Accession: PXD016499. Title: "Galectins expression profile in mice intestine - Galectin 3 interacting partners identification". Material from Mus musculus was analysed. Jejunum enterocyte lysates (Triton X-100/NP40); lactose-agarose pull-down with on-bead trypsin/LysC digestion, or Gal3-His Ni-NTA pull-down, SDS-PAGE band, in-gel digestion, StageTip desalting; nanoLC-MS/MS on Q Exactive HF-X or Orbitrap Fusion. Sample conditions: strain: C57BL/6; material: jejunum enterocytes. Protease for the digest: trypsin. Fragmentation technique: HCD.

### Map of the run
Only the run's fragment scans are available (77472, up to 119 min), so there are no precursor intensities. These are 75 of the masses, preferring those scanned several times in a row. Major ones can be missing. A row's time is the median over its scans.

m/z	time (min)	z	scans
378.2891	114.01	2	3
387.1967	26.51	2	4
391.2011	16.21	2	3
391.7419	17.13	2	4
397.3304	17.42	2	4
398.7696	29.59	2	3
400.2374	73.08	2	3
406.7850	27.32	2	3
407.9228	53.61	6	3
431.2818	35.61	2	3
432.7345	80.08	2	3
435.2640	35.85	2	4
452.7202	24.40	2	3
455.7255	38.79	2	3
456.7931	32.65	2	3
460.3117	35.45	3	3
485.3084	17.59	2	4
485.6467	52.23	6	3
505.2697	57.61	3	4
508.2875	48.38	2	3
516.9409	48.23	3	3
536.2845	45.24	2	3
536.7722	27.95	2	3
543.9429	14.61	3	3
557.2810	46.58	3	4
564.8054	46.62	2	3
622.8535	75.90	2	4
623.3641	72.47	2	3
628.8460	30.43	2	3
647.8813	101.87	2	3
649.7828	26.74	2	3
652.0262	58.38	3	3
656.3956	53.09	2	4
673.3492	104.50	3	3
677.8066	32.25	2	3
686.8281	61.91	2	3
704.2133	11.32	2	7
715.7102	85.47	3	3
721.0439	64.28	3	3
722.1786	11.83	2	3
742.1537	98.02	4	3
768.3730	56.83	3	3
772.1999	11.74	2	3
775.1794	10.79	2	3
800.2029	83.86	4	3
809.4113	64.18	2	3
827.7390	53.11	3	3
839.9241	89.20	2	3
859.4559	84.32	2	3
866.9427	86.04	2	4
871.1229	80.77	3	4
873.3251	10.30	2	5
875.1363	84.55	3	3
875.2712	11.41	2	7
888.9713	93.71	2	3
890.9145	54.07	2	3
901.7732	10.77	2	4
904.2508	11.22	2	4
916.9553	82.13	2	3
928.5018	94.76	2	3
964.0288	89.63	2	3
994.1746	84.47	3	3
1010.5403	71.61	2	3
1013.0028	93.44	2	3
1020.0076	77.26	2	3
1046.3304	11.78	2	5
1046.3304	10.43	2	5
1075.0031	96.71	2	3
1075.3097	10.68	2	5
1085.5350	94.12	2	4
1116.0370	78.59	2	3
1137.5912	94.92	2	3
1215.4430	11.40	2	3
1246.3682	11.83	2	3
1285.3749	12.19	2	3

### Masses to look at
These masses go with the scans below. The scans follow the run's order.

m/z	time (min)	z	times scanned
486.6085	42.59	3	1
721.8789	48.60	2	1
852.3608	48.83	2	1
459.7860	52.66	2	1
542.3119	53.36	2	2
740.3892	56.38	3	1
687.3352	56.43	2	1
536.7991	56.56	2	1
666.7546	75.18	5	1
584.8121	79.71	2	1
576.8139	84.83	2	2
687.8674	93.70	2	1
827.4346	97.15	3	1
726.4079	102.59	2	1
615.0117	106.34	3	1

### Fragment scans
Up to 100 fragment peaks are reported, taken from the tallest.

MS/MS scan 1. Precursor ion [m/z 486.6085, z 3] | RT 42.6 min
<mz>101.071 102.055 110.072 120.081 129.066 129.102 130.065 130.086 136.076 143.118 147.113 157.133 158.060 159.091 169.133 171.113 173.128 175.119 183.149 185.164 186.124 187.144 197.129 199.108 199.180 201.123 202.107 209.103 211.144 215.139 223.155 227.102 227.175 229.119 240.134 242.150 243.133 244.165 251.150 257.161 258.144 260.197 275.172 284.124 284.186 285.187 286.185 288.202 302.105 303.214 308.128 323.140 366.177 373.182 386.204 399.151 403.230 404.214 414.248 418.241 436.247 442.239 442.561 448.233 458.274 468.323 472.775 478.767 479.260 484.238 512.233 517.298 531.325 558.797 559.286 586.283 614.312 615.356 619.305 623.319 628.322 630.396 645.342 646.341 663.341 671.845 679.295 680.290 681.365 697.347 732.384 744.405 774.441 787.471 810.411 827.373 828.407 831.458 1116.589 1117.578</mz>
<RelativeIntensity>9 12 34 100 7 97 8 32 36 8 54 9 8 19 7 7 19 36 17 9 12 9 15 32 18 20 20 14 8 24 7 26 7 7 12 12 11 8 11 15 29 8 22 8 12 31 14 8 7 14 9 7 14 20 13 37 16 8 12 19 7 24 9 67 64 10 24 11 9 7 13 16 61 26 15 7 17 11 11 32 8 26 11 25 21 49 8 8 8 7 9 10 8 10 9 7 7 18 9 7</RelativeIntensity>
Peak labels:
120.081: immonium F
129.102: y1-18
531.325: y4
147.113: y1
110.072: immonium H
130.086: y1-17
630.396: y5
663.341: b6-18
201.123: a2
418.241: y3
257.161: y4-18^2
303.214: y2
286.185: y2-17
366.177: b3
240.134: b4^2
102.055: immonium E
615.356: y10^2
810.411: b7-18
479.260: b4
681.365: b6
229.119: b2
Interpretation: VEHLTTFVLDRK
Conf.: 99%
Probably co-isolated: LPEGDLGKEIEQK [z=3] - b2 211.144, y2 275.172, y3 404.214, b5 512.233, y4 517.298, y5 646.341, y6 774.441, y7 831.458, y10 1116.589

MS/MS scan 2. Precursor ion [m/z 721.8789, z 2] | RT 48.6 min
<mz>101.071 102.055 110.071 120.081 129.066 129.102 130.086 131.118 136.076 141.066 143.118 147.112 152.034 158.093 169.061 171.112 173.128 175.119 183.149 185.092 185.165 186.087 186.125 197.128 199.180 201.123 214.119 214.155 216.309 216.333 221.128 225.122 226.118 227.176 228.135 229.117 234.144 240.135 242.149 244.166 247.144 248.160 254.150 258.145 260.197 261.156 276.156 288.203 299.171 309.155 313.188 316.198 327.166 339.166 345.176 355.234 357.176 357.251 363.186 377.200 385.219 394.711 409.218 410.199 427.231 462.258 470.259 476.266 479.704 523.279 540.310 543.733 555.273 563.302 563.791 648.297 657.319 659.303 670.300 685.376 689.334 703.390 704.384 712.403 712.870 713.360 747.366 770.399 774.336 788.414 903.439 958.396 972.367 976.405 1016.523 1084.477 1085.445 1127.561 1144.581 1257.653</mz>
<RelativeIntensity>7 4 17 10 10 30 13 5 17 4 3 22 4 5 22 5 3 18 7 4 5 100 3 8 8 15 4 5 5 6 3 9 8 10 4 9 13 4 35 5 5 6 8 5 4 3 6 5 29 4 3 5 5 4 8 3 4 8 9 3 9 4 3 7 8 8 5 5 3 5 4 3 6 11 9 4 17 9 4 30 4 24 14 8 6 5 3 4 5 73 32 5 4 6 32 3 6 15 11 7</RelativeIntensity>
Peak labels:
186.087: b2
788.414: y7
242.149: int QI
1016.523: y9
903.439: y8
129.102: y1-18
299.171: b3
169.061: b2-17
147.112: y1
1127.561: y10-17
201.123: int TV
130.086: y1-17
234.144: y2
1144.581: y10
563.302: y5
229.117: int LD
363.186: y3
563.791: y10-18^2
345.176: y3-18
462.258: y4
427.231: b4
226.118: int PQ
101.071: immonium Q
410.199: b4-17
555.273: int PQTVE
712.870: p-18^2
470.259: int IQLD
214.155: int QI-28
327.166: int PQT
713.360: p-17^2
158.093: a2
357.176: int QLD
394.711: y7^2
770.399: y7-18
540.310: b5
102.055: immonium E
309.155: int PQT-18
355.234: int IQL
409.218: b4-18
173.128: int TV-28
Interpretation: GQIQLDPQTVESK
Conf.: 99%

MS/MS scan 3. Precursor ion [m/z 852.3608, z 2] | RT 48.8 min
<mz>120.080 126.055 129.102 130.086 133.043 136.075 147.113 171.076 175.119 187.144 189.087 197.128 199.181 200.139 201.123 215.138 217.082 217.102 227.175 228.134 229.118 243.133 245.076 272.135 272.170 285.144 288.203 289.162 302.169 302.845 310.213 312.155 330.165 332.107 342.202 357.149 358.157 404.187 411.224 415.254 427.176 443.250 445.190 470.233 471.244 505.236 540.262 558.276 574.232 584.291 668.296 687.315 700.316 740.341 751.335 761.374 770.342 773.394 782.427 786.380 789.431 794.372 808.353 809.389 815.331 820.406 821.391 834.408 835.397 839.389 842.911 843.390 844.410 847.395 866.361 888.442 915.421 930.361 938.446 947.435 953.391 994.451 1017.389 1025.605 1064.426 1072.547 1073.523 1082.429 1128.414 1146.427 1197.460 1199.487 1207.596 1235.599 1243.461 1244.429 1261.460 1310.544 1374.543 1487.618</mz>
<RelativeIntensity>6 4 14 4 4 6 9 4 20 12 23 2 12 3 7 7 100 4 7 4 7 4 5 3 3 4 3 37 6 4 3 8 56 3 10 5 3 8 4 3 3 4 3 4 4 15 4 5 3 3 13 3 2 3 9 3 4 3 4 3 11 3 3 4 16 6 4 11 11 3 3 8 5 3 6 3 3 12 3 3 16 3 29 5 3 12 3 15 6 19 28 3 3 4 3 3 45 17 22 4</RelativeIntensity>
Peak labels:
217.082: b2
330.165: b3
1261.460: y10
289.162: y2
1017.389: y8
1197.460: y10-64
189.087: a2
1374.543: y11
175.119: y1
1146.427: y9
1310.544: y11-64
953.391: y8-64
815.331: y6
505.236: y4
1082.429: y9-64
668.296: y5
930.361: y7
199.181: int IL-28
342.202: int ILD
751.335: y6-64
312.155: b3-18
404.187: y3
215.138: int EI-28
229.118: int LD
227.175: int IL
201.123: int LD-28
302.169: a3
136.075: immonium Y
866.361: y7-64
1128.414: y9-18
558.276: b5
245.076: int DE
443.250: b4
471.244: int EILD
1487.618: y12
540.262: b5-18
243.133: int EI
272.135: y2-17
1243.461: y10-18
358.157: int LDE
1244.429: y10-17
1199.487: b10
445.190: int LDES
687.315: b6
415.254: a4
332.107: int DES
Interpretation: SEILDESDM[+15.9949]YTDNR
Conf.: 99%

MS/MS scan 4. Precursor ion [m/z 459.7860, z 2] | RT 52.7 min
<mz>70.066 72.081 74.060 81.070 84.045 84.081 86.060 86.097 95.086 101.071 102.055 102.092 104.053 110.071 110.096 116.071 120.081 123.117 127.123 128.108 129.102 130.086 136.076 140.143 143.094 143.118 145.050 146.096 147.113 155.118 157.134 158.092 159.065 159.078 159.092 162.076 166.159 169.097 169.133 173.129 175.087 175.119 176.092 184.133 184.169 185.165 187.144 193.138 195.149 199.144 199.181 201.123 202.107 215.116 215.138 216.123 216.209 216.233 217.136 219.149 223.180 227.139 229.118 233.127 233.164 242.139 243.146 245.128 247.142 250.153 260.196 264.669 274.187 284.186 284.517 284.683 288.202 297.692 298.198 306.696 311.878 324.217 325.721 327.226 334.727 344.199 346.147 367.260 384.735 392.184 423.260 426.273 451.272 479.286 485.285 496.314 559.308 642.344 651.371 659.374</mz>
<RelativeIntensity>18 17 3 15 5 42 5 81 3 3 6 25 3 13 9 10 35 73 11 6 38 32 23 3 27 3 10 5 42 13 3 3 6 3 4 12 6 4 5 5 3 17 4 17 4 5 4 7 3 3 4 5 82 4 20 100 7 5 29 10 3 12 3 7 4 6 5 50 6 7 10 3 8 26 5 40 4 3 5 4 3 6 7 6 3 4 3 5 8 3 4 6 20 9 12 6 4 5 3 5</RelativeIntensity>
Peak labels:
86.097: immonium L/I
147.113: y1
84.081: immonium K-17
129.102: y1-18
130.086: y1-17
136.076: immonium Y
451.272: p-17^2
72.081: immonium V
155.118: b1
127.123: a1
260.196: y2
479.286: b4-17
102.055: immonium E
496.314: b4
84.045: immonium E-18
642.344: b5-17
659.374: b5
423.260: y3
651.371: y5
392.184: int VEY
Interpretation: [+26.0157]-KLVEYLK
Conf.: 45%

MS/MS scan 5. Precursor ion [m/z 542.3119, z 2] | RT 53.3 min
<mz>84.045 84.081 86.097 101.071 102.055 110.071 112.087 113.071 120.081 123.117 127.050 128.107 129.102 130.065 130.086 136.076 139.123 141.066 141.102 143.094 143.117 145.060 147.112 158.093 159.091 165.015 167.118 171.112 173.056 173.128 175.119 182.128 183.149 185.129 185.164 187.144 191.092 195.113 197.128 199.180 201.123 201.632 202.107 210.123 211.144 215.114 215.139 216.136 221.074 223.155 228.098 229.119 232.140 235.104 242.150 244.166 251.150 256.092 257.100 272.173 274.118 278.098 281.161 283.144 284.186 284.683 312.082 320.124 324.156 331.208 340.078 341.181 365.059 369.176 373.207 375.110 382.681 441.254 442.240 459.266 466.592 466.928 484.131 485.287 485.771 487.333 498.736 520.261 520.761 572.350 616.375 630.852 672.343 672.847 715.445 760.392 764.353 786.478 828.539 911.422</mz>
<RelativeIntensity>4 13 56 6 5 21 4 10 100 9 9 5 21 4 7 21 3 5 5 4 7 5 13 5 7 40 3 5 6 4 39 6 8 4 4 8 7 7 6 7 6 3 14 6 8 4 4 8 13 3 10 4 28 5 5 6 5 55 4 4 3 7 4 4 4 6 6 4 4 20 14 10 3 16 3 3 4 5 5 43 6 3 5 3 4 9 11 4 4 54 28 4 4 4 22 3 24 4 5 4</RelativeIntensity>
Peak labels:
86.097: immonium L/I
256.092: b2
175.119: y1
616.375: y5
715.445: y6
369.176: b3
84.081: immonium K-17
228.098: a2
113.071: a1
341.181: a3
487.333: y4
102.055: immonium E
141.066: b1
158.093: y1-17
112.087: immonium R-17
84.045: immonium E-18
Interpretation: [+26.0157]-NDLVEALKR
Conf.: 75%

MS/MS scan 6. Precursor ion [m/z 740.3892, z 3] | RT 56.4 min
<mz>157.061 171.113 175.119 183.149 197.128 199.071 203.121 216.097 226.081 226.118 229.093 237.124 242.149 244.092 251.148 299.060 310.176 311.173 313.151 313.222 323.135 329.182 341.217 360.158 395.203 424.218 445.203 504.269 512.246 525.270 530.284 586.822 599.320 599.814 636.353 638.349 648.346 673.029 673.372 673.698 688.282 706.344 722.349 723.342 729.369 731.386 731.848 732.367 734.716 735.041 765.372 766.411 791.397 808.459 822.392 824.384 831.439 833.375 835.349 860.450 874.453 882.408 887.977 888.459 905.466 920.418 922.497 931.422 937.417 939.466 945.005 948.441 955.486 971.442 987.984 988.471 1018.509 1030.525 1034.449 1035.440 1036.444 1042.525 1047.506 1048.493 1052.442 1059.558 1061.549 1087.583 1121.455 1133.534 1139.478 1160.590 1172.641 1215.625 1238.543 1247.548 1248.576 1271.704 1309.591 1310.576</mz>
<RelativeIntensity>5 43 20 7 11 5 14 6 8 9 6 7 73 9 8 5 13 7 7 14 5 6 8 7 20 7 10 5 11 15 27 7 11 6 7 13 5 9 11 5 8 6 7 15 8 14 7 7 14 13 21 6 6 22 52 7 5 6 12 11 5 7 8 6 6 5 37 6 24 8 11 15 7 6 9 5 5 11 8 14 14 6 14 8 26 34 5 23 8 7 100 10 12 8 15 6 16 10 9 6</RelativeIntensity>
Peak labels:
922.497: y8
1059.558: y9
530.284: y9^2
808.459: y7
948.441: b8
525.270: y4
734.716: p-17^3
1047.506: b9
310.176: y2
638.349: y5
835.349: b7
1172.641: y10
945.005: y16^2
445.203: b4
1160.590: b10
1271.704: y11
673.029: y17^3
688.282: b6
887.977: y15^2
424.218: y3
955.486: b17^2
311.173: int ITN-18
586.822: y10^2
636.353: y11^2
313.151: b3-18
931.422: b8-17
791.397: b14^2
905.466: y8-17
329.182: int ITN
1042.525: y9-17
706.344: b12^2
Interpretation: SDKNNEFIVIHNGIITNYK
Conf.: 99%

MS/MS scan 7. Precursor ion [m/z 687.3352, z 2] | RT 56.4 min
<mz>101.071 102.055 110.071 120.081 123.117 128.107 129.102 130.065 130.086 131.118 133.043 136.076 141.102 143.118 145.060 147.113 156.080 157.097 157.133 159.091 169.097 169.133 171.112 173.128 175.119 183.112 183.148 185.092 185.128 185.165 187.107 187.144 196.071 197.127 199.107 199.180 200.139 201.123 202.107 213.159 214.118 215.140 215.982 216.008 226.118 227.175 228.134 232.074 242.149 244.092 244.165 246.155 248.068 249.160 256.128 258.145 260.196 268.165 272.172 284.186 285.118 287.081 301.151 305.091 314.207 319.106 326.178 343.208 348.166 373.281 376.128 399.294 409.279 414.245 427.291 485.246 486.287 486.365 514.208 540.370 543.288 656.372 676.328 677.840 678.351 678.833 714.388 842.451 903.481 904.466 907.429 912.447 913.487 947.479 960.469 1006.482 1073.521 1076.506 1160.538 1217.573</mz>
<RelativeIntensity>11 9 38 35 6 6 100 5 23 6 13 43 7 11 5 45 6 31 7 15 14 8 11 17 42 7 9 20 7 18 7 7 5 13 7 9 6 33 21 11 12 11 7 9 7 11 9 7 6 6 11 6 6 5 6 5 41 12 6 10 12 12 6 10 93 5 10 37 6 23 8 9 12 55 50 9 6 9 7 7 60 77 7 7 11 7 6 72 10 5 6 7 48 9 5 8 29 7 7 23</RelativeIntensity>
Peak labels:
129.102: a2
656.372: y6
842.451: y7
543.288: y5
414.245: y4
913.487: y8
175.119: y1
343.208: y3
157.097: b2
1073.521: y9
1217.573: y11
159.091: immonium W
133.043: immonium C(cam)
214.118: b3
287.081: int GSC[+57.0215]-18
305.091: int GSC[+57.0215]
326.178: y3-17
102.055: immonium E
376.128: int GSC[+57.0215]A
514.208: b6-18
301.151: b4
246.155: y2
319.106: int SC[+57.0215]A
Interpretation: GVGSC[+57.0215]AWLEAPAR
Conf.: 99%

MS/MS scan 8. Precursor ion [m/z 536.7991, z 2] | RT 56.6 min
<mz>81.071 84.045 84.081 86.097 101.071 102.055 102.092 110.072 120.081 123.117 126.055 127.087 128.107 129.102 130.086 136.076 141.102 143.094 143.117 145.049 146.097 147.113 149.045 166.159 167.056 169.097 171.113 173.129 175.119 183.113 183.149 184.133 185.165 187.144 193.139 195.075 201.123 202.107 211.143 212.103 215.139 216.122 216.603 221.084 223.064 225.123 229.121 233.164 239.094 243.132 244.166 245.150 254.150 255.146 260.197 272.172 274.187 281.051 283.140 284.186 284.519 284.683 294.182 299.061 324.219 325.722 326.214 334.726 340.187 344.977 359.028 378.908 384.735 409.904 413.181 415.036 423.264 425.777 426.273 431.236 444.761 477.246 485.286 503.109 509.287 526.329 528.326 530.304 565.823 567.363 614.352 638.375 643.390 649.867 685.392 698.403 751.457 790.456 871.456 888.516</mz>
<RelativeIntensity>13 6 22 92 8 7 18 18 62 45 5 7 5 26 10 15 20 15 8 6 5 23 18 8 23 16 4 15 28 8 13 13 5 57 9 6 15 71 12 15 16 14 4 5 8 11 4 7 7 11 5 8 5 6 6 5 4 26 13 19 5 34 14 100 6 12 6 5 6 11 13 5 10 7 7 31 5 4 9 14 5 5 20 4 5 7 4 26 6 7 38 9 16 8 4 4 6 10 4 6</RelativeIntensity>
Peak labels:
86.097: immonium L/I
120.081: immonium F
175.119: y1
530.304: y5
643.390: y6
212.103: b2
431.236: y4
283.140: b3
790.456: y7
101.071: immonium Q
127.087: a1
413.181: b4-17
84.045: immonium Q-17
255.146: a3
195.075: b2-17
Interpretation: [+26.0157]-QGAFLVNAAR
Conf.: 70%

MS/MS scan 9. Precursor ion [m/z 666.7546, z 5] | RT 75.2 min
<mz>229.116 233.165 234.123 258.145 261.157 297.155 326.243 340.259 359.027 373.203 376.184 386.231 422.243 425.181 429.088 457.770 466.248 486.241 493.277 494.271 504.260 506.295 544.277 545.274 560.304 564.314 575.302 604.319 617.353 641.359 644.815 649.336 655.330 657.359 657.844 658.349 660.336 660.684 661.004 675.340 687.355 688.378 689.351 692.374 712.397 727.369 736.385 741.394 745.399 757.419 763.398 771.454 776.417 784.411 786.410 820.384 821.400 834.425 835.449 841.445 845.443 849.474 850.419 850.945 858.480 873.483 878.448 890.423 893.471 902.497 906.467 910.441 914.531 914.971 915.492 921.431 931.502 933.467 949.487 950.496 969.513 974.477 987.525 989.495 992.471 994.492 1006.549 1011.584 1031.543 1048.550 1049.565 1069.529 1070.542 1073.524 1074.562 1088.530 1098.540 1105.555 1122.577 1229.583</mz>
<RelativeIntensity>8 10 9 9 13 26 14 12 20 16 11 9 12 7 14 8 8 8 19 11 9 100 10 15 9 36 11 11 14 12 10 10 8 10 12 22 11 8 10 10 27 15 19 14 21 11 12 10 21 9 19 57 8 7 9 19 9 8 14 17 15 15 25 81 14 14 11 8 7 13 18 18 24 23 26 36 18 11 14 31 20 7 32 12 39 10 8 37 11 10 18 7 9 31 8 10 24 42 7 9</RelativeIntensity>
Peak labels: nothing assigned
Interpretation: unassigned

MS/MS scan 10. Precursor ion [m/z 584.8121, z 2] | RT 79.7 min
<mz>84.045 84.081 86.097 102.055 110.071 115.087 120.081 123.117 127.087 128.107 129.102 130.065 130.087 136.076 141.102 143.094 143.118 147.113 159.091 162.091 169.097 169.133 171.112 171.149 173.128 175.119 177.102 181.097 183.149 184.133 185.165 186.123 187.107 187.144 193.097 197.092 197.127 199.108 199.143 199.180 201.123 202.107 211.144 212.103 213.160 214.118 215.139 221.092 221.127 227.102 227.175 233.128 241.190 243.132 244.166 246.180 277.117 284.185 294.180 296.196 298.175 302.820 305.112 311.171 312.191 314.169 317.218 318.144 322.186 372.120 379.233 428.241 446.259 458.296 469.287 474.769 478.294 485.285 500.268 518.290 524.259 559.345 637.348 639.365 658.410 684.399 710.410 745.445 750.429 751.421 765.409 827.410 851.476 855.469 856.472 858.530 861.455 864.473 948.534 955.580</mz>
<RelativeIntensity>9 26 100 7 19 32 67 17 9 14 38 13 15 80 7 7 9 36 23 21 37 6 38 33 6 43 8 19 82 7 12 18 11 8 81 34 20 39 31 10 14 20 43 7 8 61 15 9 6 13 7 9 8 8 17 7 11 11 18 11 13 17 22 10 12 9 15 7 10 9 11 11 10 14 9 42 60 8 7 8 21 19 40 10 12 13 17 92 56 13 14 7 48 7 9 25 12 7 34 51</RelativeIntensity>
Peak labels:
86.097: immonium L/I
193.097: a2
136.076: immonium Y
120.081: immonium F
750.429: y5
851.476: y6
175.119: y1
474.769: y7^2
637.348: y4
948.534: y7
159.091: immonium W
524.259: y3
294.180: int PTL-18
312.191: int PTL
322.186: y2
221.092: b2
318.144: b3
Interpretation: GYPTLLW[+15.9949]FR
Conf.: 90%

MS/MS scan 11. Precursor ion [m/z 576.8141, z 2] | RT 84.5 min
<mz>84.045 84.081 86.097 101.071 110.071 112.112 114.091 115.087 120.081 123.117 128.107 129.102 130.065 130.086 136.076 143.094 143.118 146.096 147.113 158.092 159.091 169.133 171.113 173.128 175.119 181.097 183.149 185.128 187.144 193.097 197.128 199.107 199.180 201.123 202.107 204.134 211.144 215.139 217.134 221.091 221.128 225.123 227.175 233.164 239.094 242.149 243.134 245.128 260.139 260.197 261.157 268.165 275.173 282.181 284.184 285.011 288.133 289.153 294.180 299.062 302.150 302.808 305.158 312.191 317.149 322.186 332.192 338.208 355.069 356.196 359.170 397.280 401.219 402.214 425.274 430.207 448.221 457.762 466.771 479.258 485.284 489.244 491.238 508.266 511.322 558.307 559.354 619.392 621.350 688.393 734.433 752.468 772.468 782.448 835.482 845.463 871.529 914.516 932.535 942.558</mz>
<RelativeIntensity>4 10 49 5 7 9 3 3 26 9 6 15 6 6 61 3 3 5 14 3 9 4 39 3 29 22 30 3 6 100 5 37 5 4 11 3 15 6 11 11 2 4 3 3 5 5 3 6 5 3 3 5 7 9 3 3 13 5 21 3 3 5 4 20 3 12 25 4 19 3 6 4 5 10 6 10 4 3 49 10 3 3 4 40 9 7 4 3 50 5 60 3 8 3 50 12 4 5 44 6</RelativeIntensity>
Against scan 10, this peptide measures about 16.00 Da lighter. Shared peaks include scan 10's b2, y1 and y2. Moved by the same mass: scan 10's y3 to 508.266, y4 to 621.350, y5 to 734.433, y6 to 835.482, y7 to 932.535.
Peak labels:
193.097: a2
136.076: immonium Y
734.433: y5
621.350: y4
835.482: y6
466.771: y7^2
86.097: immonium L/I
932.535: y7
508.266: y3
171.113: int PT-28
199.107: int PT
175.119: y1
120.081: immonium F
181.097: int PT-18
294.180: int PTL-18
312.191: int PTL
322.186: y2
221.091: b2
159.091: immonium W
425.274: int PTLL
215.139: int TL
187.144: int TL-28
199.180: int LL-28
914.516: y7-18
197.128: int TL-18
491.238: y3-17
305.158: y2-17
158.092: y1-17
227.175: int LL
457.762: y7-18^2
Interpretation: GYPTLLWFR
Conf.: 99%

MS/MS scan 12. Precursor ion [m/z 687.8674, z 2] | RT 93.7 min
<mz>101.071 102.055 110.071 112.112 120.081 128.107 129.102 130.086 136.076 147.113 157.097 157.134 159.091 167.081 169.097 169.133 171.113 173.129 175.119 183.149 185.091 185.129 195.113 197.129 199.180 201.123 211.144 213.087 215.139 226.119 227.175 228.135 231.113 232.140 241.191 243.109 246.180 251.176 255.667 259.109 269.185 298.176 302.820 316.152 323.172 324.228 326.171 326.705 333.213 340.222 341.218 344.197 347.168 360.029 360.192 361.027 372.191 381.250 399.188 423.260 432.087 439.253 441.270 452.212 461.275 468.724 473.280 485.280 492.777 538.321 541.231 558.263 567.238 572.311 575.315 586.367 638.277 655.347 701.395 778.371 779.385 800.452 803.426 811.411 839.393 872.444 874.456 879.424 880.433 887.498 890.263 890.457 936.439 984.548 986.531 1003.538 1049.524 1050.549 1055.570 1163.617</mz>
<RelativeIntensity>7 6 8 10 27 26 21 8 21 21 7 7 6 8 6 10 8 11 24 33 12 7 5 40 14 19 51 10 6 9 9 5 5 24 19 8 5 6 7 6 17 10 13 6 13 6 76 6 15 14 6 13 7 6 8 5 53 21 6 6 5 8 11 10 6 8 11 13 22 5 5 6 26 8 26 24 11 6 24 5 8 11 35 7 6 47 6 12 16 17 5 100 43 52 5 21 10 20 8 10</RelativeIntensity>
Peak labels:
890.457: y8
372.191: b3
872.444: y8-18
803.426: y7
120.081: immonium F
575.315: y5
147.113: y1
1003.538: y9
129.102: y1-18
333.213: y3
485.280: b4
344.197: a3
130.086: y1-17
572.311: b5
101.071: immonium Q
461.275: y4
259.109: b2
316.152: int LSD
246.180: y2
986.531: y9-17
231.113: a2
Interpretation: [-17.0265]-QFLLSDINQSVK
Conf.: 99%

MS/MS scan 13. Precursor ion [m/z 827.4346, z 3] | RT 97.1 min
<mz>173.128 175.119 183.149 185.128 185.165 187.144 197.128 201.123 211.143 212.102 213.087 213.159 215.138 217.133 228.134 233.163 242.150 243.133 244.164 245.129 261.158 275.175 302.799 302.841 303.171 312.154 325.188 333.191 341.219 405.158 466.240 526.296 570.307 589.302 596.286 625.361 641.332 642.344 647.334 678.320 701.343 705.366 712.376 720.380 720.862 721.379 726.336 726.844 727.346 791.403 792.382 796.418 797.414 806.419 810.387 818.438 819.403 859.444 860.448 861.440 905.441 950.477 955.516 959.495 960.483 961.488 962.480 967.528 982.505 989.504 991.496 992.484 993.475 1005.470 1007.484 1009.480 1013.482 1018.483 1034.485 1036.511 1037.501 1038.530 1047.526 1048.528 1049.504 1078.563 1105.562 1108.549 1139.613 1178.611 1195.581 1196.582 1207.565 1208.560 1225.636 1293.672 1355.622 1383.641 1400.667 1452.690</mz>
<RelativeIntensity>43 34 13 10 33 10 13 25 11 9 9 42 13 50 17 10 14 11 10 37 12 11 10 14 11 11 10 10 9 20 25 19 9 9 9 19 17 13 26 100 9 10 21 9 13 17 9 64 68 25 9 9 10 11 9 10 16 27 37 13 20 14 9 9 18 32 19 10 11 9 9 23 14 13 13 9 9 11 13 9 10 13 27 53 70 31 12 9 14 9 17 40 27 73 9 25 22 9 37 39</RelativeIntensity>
Peak labels:
678.320: y5
1049.504: y9
213.159: b2
1196.582: y10
1400.667: y12
175.119: y1
185.165: a2
791.403: y6
466.240: y3
992.484: y8
905.441: y7
625.361: b6
526.296: b5
325.188: int NLP
341.219: b3
1383.641: y12-17
Interpretation: IVQNAVIQTIGFFGSNLPDYQR
Conf.: 99%

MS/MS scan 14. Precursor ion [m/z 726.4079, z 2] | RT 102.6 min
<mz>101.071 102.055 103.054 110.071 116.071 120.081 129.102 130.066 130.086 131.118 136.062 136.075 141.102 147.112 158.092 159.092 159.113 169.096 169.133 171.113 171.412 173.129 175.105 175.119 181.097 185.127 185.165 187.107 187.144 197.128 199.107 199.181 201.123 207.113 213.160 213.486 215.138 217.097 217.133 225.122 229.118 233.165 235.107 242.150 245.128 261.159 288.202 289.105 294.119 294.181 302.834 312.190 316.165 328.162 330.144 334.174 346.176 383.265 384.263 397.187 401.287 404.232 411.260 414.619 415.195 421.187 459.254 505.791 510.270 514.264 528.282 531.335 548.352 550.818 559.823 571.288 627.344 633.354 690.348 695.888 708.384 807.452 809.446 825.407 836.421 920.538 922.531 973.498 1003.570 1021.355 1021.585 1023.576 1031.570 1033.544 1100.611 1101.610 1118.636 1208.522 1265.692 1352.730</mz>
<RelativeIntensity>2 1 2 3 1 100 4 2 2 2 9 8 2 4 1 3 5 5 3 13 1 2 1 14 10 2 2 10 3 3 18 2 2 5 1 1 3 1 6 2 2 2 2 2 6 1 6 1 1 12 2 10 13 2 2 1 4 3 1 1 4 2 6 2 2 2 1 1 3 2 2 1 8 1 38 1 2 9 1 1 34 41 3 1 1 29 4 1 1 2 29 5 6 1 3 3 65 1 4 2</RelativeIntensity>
Peak labels:
120.081: immonium F
1118.636: y9
807.452: y6
559.823: y9^2
708.384: y5
920.538: y7
1021.585: y8
199.107: int PT
175.119: y1
316.165: b3-18
171.113: int PT-28
294.181: int PTL-18
312.190: int PTL
181.097: int PT-18
187.107: b2
633.354: y10^2
548.352: y4
411.260: int PTLV
245.128: int FP
217.133: int FP-28
288.202: y2
169.096: b2-18
159.113: a2
207.113: int SF-28
1265.692: y10
346.176: int FPT
401.287: y3
197.128: int TL-18
215.138: int TL
1101.610: y9-17
1100.611: y9-18
187.144: int TL-28
185.165: int LV-28
1352.730: y11
235.107: int SF
421.187: int C[+57.0215]FL
233.165: int FL-28
627.344: b6-18
404.232: y6^2
328.162: int FPT-18
514.264: b5-18
158.092: y1-17
550.818: y9-18^2
1003.570: y8-18
384.263: y3-17
571.288: int PTLVC[+57.0215]
531.335: y4-17
217.097: int SF-18
334.174: b3
213.160: int LV
261.159: int FL
Interpretation: VSFPTLVC[+57.0215]FLIR
Conf.: 99%

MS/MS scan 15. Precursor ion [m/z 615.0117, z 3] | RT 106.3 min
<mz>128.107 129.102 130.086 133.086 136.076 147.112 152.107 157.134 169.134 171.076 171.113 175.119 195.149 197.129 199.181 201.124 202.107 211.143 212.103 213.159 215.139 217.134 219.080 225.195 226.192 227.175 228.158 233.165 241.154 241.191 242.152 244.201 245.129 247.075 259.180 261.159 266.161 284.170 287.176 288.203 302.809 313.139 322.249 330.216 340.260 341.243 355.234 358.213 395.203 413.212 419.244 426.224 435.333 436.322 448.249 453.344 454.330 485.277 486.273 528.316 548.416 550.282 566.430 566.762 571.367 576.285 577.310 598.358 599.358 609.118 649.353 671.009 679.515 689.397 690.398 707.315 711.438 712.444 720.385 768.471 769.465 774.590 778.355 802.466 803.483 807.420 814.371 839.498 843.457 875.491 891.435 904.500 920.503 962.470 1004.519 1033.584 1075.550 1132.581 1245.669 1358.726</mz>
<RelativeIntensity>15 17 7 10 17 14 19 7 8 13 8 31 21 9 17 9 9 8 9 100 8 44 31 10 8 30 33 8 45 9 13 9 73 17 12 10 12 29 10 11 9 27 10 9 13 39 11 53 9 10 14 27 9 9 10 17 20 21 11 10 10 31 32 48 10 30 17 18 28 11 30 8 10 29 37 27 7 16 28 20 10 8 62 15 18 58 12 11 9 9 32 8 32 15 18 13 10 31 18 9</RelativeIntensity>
Peak labels:
213.159: a2
778.355: y6
358.213: int PFI
241.154: b2
891.435: y7
1132.581: y10
576.285: y4
284.170: y2
707.315: y5
485.277: b4
768.471: b7
1245.669: y11
598.358: b5
1004.519: y8
136.076: immonium Y
129.102: y1-18
147.112: y1
266.161: y2-18
839.498: b8
355.234: int ILGA
1075.550: y9
528.316: int PFILG
413.212: y3
843.457: y15-18^2
395.203: y3-18
1358.726: y12
130.086: y1-17
711.438: b6
Interpretation: [+26.0157]-LTPFILGALIAMYEHK
Conf.: 80%

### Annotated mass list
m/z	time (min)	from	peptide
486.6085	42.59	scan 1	VEHLTTFVLDRK
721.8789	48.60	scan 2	GQIQLDPQTVESK
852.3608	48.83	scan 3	SEILDESDM[+15.9949]YTDNR
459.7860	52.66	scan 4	[+26.0157]-KLVEYLK (only a guess)
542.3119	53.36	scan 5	[+26.0157]-NDLVEALKR (uncertain)
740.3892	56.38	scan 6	SDKNNEFIVIHNGIITNYK
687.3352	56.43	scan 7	GVGSC[+57.0215]AWLEAPAR
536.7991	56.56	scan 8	[+26.0157]-QGAFLVNAAR (uncertain)
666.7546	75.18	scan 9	unknown
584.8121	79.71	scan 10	GYPTLLW[+15.9949]FR
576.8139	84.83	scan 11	GYPTLLWFR
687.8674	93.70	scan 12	[-17.0265]-QFLLSDINQSVK
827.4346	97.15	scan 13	IVQNAVIQTIGFFGSNLPDYQR
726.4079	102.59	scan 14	VSFPTLVC[+57.0215]FLIR
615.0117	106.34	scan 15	[+26.0157]-LTPFILGALIAMYEHK (uncertain)